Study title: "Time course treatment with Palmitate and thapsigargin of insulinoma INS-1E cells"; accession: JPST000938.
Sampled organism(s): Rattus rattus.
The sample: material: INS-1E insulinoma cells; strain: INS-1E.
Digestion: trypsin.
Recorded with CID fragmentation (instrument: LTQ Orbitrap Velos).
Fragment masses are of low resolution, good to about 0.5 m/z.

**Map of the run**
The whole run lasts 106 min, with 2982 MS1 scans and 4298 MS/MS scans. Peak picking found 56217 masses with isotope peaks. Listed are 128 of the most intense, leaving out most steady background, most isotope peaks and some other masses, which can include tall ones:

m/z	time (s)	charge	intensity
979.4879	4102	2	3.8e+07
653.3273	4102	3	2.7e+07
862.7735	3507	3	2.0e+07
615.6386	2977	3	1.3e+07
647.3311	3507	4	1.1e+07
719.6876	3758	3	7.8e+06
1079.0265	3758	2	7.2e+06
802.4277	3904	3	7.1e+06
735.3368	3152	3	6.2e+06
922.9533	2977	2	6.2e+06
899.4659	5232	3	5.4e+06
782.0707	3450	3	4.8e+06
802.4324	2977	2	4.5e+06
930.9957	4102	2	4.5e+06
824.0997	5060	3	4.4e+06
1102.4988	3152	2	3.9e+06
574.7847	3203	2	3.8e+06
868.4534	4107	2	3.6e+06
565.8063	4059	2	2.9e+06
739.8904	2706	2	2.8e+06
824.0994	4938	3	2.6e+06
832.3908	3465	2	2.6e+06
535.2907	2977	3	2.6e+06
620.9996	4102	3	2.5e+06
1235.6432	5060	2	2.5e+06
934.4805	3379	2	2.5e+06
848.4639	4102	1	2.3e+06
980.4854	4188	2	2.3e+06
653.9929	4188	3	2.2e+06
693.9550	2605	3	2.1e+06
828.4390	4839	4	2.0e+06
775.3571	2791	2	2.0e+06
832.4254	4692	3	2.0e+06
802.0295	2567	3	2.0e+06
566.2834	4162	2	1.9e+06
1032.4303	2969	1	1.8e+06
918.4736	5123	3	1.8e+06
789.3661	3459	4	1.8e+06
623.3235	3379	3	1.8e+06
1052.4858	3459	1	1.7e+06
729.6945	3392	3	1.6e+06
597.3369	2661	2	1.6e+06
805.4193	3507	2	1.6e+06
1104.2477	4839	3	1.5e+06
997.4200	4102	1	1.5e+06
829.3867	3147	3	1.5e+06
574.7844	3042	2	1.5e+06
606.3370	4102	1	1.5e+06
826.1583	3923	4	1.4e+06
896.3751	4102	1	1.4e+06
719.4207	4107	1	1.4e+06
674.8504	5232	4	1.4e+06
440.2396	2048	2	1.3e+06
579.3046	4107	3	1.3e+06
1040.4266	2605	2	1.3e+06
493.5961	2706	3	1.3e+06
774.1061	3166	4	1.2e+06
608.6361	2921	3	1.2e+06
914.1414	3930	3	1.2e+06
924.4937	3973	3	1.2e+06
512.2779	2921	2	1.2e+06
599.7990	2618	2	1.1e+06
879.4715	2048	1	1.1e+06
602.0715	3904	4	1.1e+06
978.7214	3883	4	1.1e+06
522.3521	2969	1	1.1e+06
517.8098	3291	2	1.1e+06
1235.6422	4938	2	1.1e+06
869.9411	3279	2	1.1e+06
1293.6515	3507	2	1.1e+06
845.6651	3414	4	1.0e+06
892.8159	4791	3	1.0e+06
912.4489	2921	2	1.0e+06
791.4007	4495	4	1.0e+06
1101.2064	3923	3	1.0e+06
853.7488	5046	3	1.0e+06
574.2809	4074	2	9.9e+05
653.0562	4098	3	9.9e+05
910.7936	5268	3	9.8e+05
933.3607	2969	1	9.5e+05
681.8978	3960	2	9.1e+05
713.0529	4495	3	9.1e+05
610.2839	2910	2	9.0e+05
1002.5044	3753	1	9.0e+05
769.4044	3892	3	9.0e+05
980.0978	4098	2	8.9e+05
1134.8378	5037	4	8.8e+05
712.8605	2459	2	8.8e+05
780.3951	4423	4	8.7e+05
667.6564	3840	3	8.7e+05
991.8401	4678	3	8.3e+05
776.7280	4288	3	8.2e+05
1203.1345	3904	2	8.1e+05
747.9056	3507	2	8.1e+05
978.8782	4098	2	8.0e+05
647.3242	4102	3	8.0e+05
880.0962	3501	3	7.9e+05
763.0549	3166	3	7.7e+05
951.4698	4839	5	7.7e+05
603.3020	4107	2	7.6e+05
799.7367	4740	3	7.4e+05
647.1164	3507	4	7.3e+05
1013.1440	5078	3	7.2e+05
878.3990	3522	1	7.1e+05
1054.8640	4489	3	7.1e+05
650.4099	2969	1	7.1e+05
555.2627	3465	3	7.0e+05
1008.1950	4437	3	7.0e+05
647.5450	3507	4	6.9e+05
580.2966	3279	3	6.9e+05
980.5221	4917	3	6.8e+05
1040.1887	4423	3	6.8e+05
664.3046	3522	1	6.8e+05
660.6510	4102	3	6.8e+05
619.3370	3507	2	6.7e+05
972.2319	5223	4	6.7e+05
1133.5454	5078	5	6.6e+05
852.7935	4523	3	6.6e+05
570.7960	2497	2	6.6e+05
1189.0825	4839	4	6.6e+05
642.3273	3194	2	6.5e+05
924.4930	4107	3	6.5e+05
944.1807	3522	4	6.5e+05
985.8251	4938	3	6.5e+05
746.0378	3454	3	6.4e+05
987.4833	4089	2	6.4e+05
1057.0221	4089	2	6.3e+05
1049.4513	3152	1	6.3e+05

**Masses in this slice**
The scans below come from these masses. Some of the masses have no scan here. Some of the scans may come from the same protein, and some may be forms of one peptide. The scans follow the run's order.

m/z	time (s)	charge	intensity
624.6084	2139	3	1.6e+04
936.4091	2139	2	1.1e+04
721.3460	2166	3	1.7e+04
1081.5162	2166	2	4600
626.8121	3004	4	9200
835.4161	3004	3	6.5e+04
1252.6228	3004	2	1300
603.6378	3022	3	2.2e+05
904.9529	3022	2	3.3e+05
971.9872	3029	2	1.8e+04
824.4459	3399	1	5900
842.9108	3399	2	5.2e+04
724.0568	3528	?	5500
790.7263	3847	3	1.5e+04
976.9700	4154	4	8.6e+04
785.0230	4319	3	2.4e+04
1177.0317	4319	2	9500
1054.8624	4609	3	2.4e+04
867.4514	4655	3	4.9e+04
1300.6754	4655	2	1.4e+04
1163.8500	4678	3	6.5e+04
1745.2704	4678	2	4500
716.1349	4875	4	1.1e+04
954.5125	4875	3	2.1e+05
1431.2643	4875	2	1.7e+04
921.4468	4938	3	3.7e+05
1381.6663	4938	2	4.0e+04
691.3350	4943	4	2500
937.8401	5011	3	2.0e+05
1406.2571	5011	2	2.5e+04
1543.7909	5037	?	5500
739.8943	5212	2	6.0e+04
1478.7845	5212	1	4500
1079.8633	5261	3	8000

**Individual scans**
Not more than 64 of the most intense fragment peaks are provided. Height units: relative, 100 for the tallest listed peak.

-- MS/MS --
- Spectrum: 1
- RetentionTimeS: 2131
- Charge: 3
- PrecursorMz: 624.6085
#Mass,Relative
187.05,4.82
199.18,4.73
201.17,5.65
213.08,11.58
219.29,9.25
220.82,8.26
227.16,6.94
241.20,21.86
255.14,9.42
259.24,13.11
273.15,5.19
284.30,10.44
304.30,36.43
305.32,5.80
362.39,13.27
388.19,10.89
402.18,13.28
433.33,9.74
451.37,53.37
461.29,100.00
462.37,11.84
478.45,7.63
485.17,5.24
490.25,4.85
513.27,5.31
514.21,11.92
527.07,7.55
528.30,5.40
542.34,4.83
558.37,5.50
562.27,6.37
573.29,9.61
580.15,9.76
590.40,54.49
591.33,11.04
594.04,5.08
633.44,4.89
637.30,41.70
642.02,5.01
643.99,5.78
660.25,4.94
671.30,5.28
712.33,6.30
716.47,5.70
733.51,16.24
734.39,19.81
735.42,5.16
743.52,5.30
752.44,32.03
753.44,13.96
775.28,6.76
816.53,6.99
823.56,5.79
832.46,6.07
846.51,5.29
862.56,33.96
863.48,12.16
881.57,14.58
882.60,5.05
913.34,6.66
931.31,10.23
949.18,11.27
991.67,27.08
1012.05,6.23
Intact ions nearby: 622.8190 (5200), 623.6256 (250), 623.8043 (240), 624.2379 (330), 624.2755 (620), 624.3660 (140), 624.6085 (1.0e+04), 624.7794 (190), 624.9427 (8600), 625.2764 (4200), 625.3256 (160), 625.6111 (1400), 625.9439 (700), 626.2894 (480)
Top hit: [iTRAQ8plex]-GIEEEEEDGEM[Oxidation]RE
Confidence in the match: firm, 99%
Source protein: Small nuclear ribonucleoprotein F (LOC108350623, A0A8I6G815, Rattus norvegicus)
Assigned peaks: y2 304.30; b1 362.39; y3-H2O 433.33; y3 451.37; y5 637.30; b4 733.51; y6-H2O 734.39; y6 752.44; y6+i 753.44; b5 862.56; b5+i 863.48; y7 881.57; y7+i 882.60; b6 991.67

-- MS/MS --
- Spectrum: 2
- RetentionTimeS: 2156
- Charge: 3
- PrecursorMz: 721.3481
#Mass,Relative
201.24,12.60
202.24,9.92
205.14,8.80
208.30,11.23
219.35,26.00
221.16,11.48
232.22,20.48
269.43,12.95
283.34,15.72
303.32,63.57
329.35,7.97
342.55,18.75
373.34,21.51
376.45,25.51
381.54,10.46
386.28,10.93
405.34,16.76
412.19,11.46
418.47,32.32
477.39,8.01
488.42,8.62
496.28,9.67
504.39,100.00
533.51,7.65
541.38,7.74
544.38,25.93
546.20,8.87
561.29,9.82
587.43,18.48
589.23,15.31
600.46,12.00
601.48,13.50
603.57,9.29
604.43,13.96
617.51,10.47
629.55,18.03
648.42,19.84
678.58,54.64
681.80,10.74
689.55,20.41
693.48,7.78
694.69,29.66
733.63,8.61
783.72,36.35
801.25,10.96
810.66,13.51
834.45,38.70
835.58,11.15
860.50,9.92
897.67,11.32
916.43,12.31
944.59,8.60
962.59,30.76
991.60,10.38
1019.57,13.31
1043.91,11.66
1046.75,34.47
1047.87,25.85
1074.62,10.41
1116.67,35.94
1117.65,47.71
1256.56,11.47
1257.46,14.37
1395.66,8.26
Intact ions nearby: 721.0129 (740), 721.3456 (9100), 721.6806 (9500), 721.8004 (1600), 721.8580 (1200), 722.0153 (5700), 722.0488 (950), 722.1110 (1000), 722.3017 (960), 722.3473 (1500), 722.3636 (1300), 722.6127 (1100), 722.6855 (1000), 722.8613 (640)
Top hit: [iTRAQ8plex]-AQPLSSGTPGQDDGEDAGR
Confidence in the match: firm, 99%
Source protein: Homeobox protein cut-like 1 (Cux1, P53565, Rattus norvegicus)
Assigned peaks: y2 232.22; y3 303.32; b1 376.45; y4 418.47; b2 504.39; y6-NH3 587.43; b3 601.48; y6 604.43; b5-H2O 783.72; y8 834.45; y8+i 835.58; y9 962.59; y10 1019.57; b8 1046.75; b8+i 1047.87; y11 1116.67

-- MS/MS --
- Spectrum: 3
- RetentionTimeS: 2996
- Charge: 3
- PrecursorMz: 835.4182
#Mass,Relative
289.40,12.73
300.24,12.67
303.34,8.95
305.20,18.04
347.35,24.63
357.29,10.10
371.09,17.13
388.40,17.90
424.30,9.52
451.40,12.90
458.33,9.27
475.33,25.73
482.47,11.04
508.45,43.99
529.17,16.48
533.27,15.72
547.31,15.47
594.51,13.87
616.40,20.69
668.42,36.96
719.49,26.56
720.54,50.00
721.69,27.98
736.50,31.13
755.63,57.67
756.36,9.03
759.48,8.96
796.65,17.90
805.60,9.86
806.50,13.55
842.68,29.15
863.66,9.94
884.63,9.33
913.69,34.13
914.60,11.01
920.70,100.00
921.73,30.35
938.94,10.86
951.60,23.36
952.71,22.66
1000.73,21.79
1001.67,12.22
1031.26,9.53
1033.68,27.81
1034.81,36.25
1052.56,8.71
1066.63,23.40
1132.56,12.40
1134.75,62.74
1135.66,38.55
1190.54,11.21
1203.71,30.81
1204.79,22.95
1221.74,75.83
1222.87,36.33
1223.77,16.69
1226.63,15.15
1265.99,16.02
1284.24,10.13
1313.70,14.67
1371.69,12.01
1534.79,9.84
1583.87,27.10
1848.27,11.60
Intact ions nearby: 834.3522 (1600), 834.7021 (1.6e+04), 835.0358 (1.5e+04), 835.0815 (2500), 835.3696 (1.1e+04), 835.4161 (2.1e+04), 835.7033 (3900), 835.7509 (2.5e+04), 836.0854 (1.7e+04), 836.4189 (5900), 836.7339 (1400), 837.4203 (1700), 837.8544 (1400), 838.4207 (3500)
Top hit: [iTRAQ8plex]-DLTGGGDLTSPDASASSC[Carbamidomethyl]GK[iTRAQ8plex]
Confidence in the match: firm, 99%
Source protein: Neurabin-1 (Ppp1r9a, O35867, Rattus norvegicus)
Assigned peaks: y1 451.40; y2 508.45; b2 533.27; b3-H2O 616.40; y3 668.42; a5 720.54; y12²⁺ 736.50; y4 755.63; b14²⁺ 796.65; b6 805.60; y5 842.68; y6 913.69; y6+i 914.60; b7 920.70; b7+i 921.73; y7 1000.73; y7+i 1001.67; b8 1033.68; b9 1134.75; b9+i 1135.66; b10-H2O 1203.71; b10-H2O+i 1204.79; b10 1221.74; b10+i 1222.87

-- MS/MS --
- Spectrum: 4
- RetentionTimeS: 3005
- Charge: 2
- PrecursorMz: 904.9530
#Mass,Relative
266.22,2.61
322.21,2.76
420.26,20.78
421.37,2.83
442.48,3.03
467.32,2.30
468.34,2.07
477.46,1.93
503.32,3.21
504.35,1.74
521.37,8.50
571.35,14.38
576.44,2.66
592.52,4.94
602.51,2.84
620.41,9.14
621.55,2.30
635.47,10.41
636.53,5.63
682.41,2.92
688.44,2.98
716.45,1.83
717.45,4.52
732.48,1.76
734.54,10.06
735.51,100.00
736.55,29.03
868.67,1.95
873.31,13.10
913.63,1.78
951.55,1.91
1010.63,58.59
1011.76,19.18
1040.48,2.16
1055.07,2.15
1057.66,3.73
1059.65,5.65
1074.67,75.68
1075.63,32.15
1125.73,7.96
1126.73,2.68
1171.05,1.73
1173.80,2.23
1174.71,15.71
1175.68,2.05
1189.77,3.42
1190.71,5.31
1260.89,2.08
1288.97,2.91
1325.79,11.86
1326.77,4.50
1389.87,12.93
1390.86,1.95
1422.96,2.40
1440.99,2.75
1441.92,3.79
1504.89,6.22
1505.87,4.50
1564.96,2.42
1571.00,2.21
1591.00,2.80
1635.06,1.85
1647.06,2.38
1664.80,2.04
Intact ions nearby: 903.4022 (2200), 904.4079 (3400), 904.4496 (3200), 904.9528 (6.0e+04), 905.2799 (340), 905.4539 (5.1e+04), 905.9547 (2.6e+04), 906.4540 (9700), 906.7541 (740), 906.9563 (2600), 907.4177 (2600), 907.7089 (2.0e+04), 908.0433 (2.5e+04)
Top hit: [iTRAQ8plex]-DTVDPVQDEM[Oxidation]LAR
Confidence in the match: firm, 99%
Source protein: DNA replication licensing factor MCM2 (Mcm2, D3ZP96, Rattus norvegicus)
Assigned peaks: b1 420.26; b1+i 421.37; b2-H2O 503.32; b2 521.37; a3 592.52; b3-H2O 602.51; b3 620.41; b3+i 621.55; y5 635.47; y5+i 636.53; b4-H2O 717.45; y6-H2O 732.48; b4 735.51; b4+i 736.55; b6-H2O 913.63; y9-NH3 1057.66; b7 1059.65; y9 1074.67; y9+i 1075.63; b8 1174.71; b8+i 1175.68; y10 1189.77; y12 1389.87; y12+i 1390.86

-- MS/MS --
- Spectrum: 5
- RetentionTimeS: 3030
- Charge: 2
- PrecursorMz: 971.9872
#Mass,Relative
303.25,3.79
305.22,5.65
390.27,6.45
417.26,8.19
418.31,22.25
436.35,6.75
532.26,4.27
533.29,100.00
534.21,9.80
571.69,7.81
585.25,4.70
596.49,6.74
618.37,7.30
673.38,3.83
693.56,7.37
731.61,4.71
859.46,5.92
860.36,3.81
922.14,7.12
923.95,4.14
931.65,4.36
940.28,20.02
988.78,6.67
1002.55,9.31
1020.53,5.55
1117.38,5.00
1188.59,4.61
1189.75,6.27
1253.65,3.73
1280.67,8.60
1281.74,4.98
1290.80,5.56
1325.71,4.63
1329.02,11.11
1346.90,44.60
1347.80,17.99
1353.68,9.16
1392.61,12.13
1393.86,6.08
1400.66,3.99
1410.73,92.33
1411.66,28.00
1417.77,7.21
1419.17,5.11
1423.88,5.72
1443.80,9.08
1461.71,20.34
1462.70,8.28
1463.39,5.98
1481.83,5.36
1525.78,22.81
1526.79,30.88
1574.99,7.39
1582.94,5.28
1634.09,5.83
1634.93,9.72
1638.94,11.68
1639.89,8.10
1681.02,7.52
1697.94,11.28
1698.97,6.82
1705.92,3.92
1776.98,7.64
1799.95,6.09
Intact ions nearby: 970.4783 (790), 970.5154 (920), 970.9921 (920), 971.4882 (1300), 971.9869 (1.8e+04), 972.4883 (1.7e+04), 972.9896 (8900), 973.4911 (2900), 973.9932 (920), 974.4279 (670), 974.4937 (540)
Top hit: no reliable match

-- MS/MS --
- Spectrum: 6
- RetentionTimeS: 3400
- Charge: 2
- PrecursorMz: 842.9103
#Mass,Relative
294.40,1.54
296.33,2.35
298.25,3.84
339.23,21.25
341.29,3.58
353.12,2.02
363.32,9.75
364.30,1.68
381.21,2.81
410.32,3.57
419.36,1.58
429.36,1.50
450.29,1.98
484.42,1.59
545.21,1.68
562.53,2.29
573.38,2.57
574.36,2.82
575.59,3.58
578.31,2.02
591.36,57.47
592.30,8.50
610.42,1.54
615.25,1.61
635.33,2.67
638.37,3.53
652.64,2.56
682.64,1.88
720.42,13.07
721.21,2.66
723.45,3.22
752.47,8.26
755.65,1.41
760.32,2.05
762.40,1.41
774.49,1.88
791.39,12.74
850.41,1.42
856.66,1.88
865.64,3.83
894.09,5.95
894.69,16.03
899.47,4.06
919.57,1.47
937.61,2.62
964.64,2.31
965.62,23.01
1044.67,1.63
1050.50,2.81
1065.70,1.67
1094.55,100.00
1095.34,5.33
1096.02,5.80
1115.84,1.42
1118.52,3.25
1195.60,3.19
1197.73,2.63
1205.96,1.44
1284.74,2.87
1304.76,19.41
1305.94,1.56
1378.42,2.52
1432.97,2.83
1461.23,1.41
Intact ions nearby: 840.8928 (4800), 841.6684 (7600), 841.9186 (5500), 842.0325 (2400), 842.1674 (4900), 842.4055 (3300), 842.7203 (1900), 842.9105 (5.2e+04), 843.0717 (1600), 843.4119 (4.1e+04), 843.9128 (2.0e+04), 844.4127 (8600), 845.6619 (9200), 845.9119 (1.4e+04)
Top hit: [iTRAQ8plex]-NSEC[Carbamidomethyl]VAEPIQAY
Confidence in the match: firm, 99%
Source protein: Xaa-Pro aminopeptidase 1 (Xpnpep1, O54975, Rattus norvegicus)
Assigned peaks: y3-H2O 363.32; y3 381.21; y5-H2O 573.38; y5-NH3 574.36; y5 591.36; y5+i 592.30; b3 635.33; y6 720.42; y7 791.39; b5 894.69; a6 937.61; b6 965.62; y9 1050.50; b7 1094.55; b9 1304.76; b9+i 1305.94; b10 1432.97

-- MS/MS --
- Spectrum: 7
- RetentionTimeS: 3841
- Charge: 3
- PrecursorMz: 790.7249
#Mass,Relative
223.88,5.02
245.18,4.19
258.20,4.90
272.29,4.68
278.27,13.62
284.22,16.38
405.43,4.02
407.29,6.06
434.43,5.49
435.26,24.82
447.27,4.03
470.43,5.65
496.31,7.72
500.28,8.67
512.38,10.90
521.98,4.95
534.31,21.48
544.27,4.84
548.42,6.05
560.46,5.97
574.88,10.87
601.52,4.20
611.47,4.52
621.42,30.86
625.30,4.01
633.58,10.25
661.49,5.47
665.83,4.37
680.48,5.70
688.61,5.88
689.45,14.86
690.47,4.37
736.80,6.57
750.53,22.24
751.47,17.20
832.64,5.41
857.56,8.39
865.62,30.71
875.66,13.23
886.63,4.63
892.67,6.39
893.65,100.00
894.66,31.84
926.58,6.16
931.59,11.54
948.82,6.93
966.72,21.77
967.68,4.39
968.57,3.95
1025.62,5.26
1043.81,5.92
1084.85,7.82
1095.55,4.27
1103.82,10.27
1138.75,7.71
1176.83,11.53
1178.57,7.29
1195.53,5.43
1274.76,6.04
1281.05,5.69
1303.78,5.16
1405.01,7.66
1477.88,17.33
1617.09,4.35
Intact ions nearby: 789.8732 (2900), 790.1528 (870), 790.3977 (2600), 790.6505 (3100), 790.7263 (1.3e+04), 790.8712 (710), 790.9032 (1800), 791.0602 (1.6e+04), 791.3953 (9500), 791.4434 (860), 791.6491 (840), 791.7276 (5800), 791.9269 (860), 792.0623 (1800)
Top hit: [iTRAQ8plex]-ESVSSVPADVETDESVLM[Oxidation]R
Confidence in the match: firm, 99%
Source protein: Histone RNA hairpin-binding protein (Slbp, A0A9K3Y6R4, Rattus norvegicus)
Assigned peaks: b1 434.43; y3 435.26; y4 534.31; y9²⁺ 548.42; y5 621.42; b4-H2O 689.45; b4-H2O+i 690.47; y6 750.53; y15²⁺ 832.64; y7 865.62; b14²⁺ or b6-H2O 875.66; b6 893.65; b6+i 894.66; y8 966.72; y8+i 967.68; b8-H2O 1043.81; y9 1095.55; b9 1176.83; b11 1405.01; y13 1477.88

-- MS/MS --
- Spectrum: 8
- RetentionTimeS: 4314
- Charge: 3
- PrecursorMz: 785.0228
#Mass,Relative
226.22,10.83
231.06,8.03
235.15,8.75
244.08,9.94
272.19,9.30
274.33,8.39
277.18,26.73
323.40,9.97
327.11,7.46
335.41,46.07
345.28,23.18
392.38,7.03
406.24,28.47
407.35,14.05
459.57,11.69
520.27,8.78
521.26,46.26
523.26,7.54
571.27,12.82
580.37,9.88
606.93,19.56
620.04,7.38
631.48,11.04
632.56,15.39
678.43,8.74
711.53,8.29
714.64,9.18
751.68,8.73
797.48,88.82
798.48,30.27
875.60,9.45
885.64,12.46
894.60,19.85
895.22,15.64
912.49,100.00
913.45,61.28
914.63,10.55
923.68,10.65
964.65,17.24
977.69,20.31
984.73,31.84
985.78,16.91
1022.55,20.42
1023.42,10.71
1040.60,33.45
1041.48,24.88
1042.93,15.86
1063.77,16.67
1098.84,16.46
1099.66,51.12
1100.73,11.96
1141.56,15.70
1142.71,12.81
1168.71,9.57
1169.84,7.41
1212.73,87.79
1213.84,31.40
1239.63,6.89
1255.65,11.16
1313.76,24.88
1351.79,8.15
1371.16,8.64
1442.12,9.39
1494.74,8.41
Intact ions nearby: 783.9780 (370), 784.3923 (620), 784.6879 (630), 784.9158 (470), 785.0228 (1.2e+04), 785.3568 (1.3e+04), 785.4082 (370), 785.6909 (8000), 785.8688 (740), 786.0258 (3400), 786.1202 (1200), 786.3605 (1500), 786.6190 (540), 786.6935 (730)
Top hit: [iTRAQ8plex]-SSTSW[Dioxidation]VDITQDFEDAC[Carbamidomethyl]R
Confidence in the match: good, 85%
Competing matches: none of these [speculative, 15%]
Source protein: N-alpha-acetyltransferase 35, NatC auxiliary subunit (Naa35, Q6DKG0, Rattus norvegicus)
Assigned peaks: y2 335.41; b1 392.38; y3 406.24; y4 521.26; y9²⁺ 571.27; b3 580.37; b8²⁺ 606.93; y6 797.48; y6+i 798.48; b5 885.64; y7 912.49; y7+i 913.45; b6 984.73; b6+i 985.78; y8-H2O 1022.55; y8-H2O+i 1023.42; y8 1040.60; y8+i 1041.48; b7 1099.66; b7+i 1100.73; y9 1141.56; y9+i 1142.71; b8 1212.73; b8+i 1213.84; b9 1313.76

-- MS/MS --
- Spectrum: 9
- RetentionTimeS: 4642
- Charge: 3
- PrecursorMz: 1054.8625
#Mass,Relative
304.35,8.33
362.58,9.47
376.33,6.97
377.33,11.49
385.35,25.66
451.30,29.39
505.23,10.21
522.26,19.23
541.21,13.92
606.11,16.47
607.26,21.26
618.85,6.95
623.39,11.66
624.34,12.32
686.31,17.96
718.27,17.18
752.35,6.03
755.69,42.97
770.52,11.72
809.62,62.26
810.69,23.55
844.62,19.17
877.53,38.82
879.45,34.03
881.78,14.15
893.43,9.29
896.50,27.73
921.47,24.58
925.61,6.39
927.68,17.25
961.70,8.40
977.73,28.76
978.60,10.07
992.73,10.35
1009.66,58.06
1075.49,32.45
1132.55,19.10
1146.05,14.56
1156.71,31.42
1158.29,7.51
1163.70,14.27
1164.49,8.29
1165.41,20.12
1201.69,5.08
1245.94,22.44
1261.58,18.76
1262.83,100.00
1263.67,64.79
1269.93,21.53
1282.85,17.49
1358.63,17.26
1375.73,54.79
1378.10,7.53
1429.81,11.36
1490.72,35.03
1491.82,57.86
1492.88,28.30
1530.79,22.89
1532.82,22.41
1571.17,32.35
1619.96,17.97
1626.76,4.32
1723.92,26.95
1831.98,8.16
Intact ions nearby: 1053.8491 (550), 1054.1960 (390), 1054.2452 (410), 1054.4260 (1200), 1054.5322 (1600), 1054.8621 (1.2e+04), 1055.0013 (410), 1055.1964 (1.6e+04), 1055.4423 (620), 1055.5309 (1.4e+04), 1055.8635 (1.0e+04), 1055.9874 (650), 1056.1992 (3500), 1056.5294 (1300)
Top hit: [iTRAQ8plex]-AETSDVANAVLDGADC[Carbamidomethyl]IM[Oxidation]LSGETAK[iTRAQ8plex]
Confidence in the match: firm, 99%
Source protein: Pyruvate kinase PKLR (Pklr, P12928, Rattus norvegicus)
Assigned peaks: b1 376.33; y1 451.30; y2 522.26; y3 623.39; y4 752.35; y5 809.62; y5+i 810.69; y6-NH3 or a6 879.45; y6 896.50; y7 1009.66; b8-NH3 1075.49; y8 1156.71; b9 1163.70; b22-H2O²⁺ 1261.58; b10 1262.83; b10+i 1263.67; y9 1269.93; b11 1375.73; y10 1429.81; b12 1490.72

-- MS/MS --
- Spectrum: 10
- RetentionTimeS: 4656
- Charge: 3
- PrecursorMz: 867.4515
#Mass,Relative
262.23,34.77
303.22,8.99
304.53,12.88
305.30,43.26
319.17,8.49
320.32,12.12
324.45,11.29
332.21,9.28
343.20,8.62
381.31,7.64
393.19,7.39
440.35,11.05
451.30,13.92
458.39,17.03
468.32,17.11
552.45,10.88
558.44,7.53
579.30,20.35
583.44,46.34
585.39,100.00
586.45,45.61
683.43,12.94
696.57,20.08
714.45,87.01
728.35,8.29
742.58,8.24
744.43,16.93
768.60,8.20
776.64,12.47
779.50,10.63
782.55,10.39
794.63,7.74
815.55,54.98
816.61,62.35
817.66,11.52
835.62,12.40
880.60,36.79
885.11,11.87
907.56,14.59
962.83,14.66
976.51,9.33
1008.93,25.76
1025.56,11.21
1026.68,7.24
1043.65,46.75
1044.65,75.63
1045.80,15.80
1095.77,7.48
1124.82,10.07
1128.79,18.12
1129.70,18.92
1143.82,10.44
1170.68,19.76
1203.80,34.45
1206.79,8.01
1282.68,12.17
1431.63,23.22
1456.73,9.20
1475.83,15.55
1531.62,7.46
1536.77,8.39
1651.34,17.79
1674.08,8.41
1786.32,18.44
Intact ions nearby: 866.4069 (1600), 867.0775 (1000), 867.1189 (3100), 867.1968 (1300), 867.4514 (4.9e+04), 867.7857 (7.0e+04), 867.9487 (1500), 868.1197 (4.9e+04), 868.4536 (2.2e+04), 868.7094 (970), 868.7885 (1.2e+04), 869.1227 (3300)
Top hit: [iTRAQ8plex]-YDPSLTFSENVDLTEPIISR
Confidence in the match: good, 90%
Source protein: DNA replication licensing factor MCM2 (Mcm2, D3ZP96, Rattus norvegicus)
Assigned peaks: y2 262.23; a1 440.35; b1 468.32; b2 583.44; y5 585.39; y5+i 586.45; y6-H2O 696.57; y6 714.45; b11²⁺ 779.50; y7 815.55; b5 880.60; y9-H2O 1025.56; y9 1043.65; b7 1128.79

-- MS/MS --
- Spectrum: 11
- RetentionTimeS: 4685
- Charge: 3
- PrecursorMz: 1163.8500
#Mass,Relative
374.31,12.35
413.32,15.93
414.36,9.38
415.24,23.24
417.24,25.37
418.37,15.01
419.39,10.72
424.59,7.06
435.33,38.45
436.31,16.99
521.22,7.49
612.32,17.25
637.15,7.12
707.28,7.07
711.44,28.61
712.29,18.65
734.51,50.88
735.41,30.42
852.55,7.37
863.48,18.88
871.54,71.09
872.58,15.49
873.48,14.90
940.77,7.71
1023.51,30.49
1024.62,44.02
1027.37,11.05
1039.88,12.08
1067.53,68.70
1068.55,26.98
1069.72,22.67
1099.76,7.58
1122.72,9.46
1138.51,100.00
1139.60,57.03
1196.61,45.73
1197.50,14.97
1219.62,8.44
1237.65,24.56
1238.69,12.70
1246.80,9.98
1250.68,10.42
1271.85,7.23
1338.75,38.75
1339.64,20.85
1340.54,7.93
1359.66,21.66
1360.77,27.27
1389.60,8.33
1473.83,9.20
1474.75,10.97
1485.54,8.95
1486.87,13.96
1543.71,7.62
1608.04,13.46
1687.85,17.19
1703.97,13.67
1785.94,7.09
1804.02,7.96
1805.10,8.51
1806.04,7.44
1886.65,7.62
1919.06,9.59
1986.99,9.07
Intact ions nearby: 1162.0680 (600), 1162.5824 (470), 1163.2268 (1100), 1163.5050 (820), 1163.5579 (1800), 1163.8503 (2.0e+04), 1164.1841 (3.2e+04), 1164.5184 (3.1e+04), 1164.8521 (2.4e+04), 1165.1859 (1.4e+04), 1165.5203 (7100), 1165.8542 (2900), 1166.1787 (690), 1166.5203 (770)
Top hit: [iTRAQ8plex]-C[Carbamidomethyl]FVC[Carbamidomethyl]PVEYNNDTNSFTVDC[Carbamidomethyl]EPSDLFR
Confidence in the match: firm, 99%
Source protein: Phosphatidate cytidylyltransferase 2 (Cds2, Q91XU8, Rattus norvegicus)
Assigned peaks: y3-H2O 417.24; y3 435.33; b2 612.32; b3 711.44; y6 734.51; y6+i 735.41; y7 863.48; b4 871.54; b4+i 872.58; y8 1023.51; b6 or b15-H2O²⁺ 1067.53; y9 1138.51; y9+i 1139.60; b7 1196.61; b7+i 1197.50; y10-H2O 1219.62; y10 1237.65; y10+i 1238.69; y11 1338.75; y11+i 1339.64; b8 1359.66; b9 1473.83; b12-H2O 1785.94; b12 1804.02; b12+i 1805.10; b14-H2O 1986.99

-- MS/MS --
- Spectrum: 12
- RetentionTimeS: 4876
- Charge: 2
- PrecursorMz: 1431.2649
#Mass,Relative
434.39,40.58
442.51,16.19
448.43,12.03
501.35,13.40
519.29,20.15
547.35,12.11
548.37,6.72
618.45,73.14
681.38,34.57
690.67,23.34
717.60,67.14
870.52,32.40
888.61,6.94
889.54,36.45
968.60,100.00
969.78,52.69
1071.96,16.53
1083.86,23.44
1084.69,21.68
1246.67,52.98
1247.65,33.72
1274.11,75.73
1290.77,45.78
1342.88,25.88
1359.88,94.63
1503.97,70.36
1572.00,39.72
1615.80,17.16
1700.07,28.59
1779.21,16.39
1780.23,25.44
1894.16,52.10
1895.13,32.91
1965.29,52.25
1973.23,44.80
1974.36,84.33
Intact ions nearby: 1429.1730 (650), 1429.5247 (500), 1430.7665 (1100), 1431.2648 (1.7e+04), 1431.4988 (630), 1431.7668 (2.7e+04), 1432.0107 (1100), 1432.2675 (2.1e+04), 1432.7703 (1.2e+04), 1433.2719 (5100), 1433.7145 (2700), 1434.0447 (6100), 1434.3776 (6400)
Top hit: [iTRAQ8plex]-EIAVGDSEGQIVIYDVGEQIAVPR
Confidence in the match: firm, 99%
Source protein: Cytoplasmic dynein 1 intermediate chain 2 (Dync1i2, Q62871, Rattus norvegicus)
Assigned peaks: b1 434.39; y4 442.51; a2 519.29; b2 547.35; b3 618.45; b4 717.60; b6 889.54; y9 968.60; y9+i 969.78; y10 1083.86; y11 1246.67; y11+i 1247.65; b10 1290.77; y12-NH3 1342.88; y12 1359.88; y14 1572.00; b13 1615.80; y15 1700.07; b14 1779.21; b15 1894.16; b15+i 1895.13; y18 1973.23

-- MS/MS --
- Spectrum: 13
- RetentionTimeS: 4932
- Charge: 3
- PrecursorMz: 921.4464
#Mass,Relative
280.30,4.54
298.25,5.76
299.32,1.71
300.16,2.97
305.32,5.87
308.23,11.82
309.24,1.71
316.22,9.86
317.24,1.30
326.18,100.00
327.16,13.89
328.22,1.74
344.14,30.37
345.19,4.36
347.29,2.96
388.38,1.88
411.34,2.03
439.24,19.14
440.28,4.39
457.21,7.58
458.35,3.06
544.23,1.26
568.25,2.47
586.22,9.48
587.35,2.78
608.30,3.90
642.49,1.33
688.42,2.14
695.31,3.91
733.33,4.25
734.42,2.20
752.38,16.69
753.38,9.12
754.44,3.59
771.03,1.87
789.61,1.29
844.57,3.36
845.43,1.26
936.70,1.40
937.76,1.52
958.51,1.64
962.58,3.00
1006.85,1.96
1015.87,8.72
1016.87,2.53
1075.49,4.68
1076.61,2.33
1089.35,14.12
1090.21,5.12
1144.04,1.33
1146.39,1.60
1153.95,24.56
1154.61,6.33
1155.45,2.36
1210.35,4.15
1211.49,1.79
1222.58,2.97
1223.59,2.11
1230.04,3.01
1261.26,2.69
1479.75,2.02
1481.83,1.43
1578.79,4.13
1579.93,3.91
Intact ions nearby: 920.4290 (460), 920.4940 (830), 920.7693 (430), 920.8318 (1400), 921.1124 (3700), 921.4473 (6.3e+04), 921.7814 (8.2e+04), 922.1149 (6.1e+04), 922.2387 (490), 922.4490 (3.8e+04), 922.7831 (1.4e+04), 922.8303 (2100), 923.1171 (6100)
Top hit: [Acetyl]-AETLEFNDIFQEVK[iTRAQ8plex]GSM[Oxidation]NDGR
Confidence in the match: firm, 99%
Source protein: FACT complex subunit SSRP1 (Ssrp1, Q04931, Rattus norvegicus)
Assigned peaks: a3 316.22; b3-H2O 326.18; b3 344.14; y3 347.29; b4-H2O 439.24; b4-H2O+i 440.28; b4 457.21; b4+i 458.35; b5-H2O 568.25; b5 586.22; b5+i 587.35; y5 608.30; y6 695.31; b6 733.33; b6+i 734.42; y7 752.38; y7+i 753.38; y12²⁺ 844.57; y15²⁺ 1015.87; b9 1075.49; b9+i 1076.61; y16²⁺ 1089.35; y17²⁺ 1153.95; y18²⁺ 1210.35; b10 1222.58; b10+i 1223.59; b12 1479.75; b13 1578.79; b13+i 1579.93

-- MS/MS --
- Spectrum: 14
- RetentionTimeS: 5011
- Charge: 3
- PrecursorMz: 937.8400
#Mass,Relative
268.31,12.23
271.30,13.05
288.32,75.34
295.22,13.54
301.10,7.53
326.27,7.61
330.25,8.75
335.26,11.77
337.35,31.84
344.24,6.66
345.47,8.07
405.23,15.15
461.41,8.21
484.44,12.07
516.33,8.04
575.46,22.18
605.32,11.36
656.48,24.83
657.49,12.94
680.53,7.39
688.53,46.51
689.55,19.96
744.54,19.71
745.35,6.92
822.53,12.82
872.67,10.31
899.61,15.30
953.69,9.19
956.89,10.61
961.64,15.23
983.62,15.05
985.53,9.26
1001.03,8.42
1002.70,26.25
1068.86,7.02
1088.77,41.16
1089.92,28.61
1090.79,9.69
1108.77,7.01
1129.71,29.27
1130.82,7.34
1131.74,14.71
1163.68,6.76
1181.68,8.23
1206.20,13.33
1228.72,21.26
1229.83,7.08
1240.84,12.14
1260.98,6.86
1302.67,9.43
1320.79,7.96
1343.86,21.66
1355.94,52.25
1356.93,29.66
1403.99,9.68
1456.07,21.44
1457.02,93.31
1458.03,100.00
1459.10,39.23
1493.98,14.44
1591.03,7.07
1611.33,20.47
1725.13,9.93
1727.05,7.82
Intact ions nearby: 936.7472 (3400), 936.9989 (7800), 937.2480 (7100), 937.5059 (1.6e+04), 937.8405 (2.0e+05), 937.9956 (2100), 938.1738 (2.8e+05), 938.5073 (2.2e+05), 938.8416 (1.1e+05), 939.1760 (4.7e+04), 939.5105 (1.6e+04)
Top hit: [iTRAQ8plex]-GVNLPNTEVDLPGLSEQDLLDLR
Confidence in the match: firm, 99%
Source protein: Pyruvate kinase PKLR (Pklr, P12928, Rattus norvegicus)
Assigned peaks: y2-NH3 271.30; y2 288.32; b2 461.41; y4 516.33; b3 575.46; b4 688.53; b4+i 689.55; y6 744.54; y6+i 745.35; y7 872.67; b6 899.61; b16-H2O²⁺ 961.64; b7-NH3 or y8-H2O 983.62; y9 1088.77; y9+i 1089.92; b8 1129.71; b8+i 1130.82; b9 1228.72; b9+i 1229.83; b10 1343.86; y12 1355.94; y12+i 1356.93; b11 1457.02; b11+i 1458.03

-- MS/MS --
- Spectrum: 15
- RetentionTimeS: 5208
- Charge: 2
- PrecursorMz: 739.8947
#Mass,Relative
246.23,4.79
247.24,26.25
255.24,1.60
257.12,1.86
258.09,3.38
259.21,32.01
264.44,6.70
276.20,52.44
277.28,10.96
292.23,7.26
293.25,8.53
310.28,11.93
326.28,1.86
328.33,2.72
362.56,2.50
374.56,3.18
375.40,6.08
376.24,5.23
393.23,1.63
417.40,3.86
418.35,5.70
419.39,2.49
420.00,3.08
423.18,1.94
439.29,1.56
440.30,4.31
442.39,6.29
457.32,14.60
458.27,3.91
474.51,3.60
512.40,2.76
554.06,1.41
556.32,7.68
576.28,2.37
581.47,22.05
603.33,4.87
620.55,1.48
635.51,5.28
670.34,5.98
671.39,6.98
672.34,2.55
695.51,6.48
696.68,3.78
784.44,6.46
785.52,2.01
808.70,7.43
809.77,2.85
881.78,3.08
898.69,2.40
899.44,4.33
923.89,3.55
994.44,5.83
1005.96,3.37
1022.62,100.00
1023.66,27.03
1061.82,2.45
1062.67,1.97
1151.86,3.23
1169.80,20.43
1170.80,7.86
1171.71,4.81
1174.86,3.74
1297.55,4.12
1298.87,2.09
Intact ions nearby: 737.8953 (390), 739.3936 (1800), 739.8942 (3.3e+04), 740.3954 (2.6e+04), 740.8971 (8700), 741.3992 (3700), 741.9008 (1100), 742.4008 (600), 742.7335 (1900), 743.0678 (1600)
Top hit: [iTRAQ8plex]-LYNLDVFQY
Confidence in the match: firm, 99%
Source protein: Glucosidase II alpha subunit (Ganab, D3ZAN3, Rattus norvegicus)
Assigned peaks: y2-H2O 292.23; y2-NH3 293.25; y2 310.28; b1 418.35; y3-H2O 439.29; y3-NH3 440.30; y3 457.32; y3+i 458.27; y4 556.32; b2 581.47; y5 671.39; y5+i 672.34; b3 695.51; b3+i 696.68; y6 784.44; y6+i 785.52; b4 808.70; b4+i 809.77; b6 1022.62; b6+i 1023.66; b7-H2O 1151.86; b7 1169.80; b7+i 1170.80

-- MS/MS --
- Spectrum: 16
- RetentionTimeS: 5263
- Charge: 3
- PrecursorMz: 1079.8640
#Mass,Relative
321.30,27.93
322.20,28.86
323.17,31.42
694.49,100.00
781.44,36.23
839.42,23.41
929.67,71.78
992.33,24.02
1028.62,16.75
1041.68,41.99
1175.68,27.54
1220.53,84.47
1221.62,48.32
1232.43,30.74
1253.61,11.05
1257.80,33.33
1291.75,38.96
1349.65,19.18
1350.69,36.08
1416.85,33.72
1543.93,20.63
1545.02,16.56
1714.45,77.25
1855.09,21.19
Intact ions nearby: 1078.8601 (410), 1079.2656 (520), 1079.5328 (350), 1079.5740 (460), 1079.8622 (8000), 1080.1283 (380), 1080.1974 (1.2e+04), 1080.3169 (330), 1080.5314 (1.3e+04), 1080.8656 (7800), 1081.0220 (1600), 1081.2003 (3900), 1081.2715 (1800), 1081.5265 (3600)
Top hit: [iTRAQ8plex]-EITLAVENELQGSVTEYEFSQDEFR
Confidence in the match: good, 90%
Source protein: Nucleoporin 160 (Nup160, A0A8I5ZXX5, Rattus norvegicus)
Assigned peaks: y2 322.20; y5 694.49; y6 781.44; y9 1220.53; y9+i 1221.62; y10 1349.65; b10 1416.85

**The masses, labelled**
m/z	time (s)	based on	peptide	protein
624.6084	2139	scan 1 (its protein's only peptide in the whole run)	[iTRAQ8plex]-GIEEEEEDGEM[Oxidation]RE	Small nuclear ribonucleoprotein F (A0A8I6G815) (rests on one peptide)
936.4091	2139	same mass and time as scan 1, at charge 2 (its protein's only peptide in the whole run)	[iTRAQ8plex]-GIEEEEEDGEM[Oxidation]RE	Small nuclear ribonucleoprotein F (A0A8I6G815) (rests on one peptide)
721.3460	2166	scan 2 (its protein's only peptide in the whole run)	[iTRAQ8plex]-AQPLSSGTPGQDDGEDAGR	Cux1 (rests on one peptide)
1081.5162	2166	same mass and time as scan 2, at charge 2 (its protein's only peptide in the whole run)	[iTRAQ8plex]-AQPLSSGTPGQDDGEDAGR	Cux1 (rests on one peptide)
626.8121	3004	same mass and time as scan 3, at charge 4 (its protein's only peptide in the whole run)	[iTRAQ8plex]-DLTGGGDLTSPDASASSC[Carbamidomethyl]GK[iTRAQ8plex]	Ppp1r9a (rests on one peptide)
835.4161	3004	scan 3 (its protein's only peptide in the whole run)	[iTRAQ8plex]-DLTGGGDLTSPDASASSC[Carbamidomethyl]GK[iTRAQ8plex]	Ppp1r9a (rests on one peptide)
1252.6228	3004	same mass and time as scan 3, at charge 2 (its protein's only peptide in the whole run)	[iTRAQ8plex]-DLTGGGDLTSPDASASSC[Carbamidomethyl]GK[iTRAQ8plex]	Ppp1r9a (rests on one peptide)
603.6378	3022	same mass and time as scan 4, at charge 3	[iTRAQ8plex]-DTVDPVQDEM[Oxidation]LAR	Mcm2
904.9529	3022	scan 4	[iTRAQ8plex]-DTVDPVQDEM[Oxidation]LAR	Mcm2
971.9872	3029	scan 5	unknown	-
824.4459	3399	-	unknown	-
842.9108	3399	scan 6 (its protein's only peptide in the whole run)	[iTRAQ8plex]-NSEC[Carbamidomethyl]VAEPIQAY	Xpnpep1 (rests on one peptide)
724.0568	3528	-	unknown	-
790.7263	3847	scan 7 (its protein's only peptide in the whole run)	[iTRAQ8plex]-ESVSSVPADVETDESVLM[Oxidation]R	Slbp (rests on one peptide)
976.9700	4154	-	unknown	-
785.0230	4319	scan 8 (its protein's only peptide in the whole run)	[iTRAQ8plex]-SSTSW[Dioxidation]VDITQDFEDAC[Carbamidomethyl]R	Naa35 (rests on one peptide)
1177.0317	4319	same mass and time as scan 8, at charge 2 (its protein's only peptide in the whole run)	[iTRAQ8plex]-SSTSW[Dioxidation]VDITQDFEDAC[Carbamidomethyl]R	Naa35 (rests on one peptide)
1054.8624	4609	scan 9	[iTRAQ8plex]-AETSDVANAVLDGADC[Carbamidomethyl]IM[Oxidation]LSGETAK[iTRAQ8plex]	Pklr
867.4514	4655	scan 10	[iTRAQ8plex]-YDPSLTFSENVDLTEPIISR	Mcm2
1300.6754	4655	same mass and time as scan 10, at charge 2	[iTRAQ8plex]-YDPSLTFSENVDLTEPIISR	Mcm2
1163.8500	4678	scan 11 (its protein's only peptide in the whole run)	[iTRAQ8plex]-C[Carbamidomethyl]FVC[Carbamidomethyl]PVEYNNDTNSFTVDC[Carbamidomethyl]EPSDLFR	Cds2 (rests on one peptide)
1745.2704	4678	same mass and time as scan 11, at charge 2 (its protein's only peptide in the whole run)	[iTRAQ8plex]-C[Carbamidomethyl]FVC[Carbamidomethyl]PVEYNNDTNSFTVDC[Carbamidomethyl]EPSDLFR	Cds2 (rests on one peptide)
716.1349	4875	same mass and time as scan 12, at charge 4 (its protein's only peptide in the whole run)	[iTRAQ8plex]-EIAVGDSEGQIVIYDVGEQIAVPR	Dync1i2 (rests on one peptide)
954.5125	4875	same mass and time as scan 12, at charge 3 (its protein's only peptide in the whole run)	[iTRAQ8plex]-EIAVGDSEGQIVIYDVGEQIAVPR	Dync1i2 (rests on one peptide)
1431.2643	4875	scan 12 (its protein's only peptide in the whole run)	[iTRAQ8plex]-EIAVGDSEGQIVIYDVGEQIAVPR	Dync1i2 (rests on one peptide)
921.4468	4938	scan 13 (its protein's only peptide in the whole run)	[Acetyl]-AETLEFNDIFQEVK[iTRAQ8plex]GSM[Oxidation]NDGR	Ssrp1 (rests on one peptide)
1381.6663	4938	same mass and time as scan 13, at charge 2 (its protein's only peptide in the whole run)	[Acetyl]-AETLEFNDIFQEVK[iTRAQ8plex]GSM[Oxidation]NDGR	Ssrp1 (rests on one peptide)
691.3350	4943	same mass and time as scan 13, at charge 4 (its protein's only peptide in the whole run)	[Acetyl]-AETLEFNDIFQEVK[iTRAQ8plex]GSM[Oxidation]NDGR	Ssrp1 (rests on one peptide)
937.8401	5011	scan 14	[iTRAQ8plex]-GVNLPNTEVDLPGLSEQDLLDLR	Pklr
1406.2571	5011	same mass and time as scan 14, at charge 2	[iTRAQ8plex]-GVNLPNTEVDLPGLSEQDLLDLR	Pklr
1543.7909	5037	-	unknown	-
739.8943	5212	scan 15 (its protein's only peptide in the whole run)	[iTRAQ8plex]-LYNLDVFQY	Ganab (rests on one peptide)
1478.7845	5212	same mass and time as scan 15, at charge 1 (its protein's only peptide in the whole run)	[iTRAQ8plex]-LYNLDVFQY	Ganab (rests on one peptide)
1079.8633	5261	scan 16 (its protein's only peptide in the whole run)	[iTRAQ8plex]-EITLAVENELQGSVTEYEFSQDEFR	Nup160 (rests on one peptide)

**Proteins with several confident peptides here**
- Scans 4 and 10: 2 peptides of DNA replication licensing factor MCM2 (Mcm2, D3ZP96, Rattus norvegicus). These scans cover residues 638-657 and 666-678 of its 905 residues.
- Scans 9 and 14: 2 peptides of Pyruvate kinase PKLR (Pklr, P12928, Rattus norvegicus). These scans cover residues 251-273 and 386-410 of its 574 residues.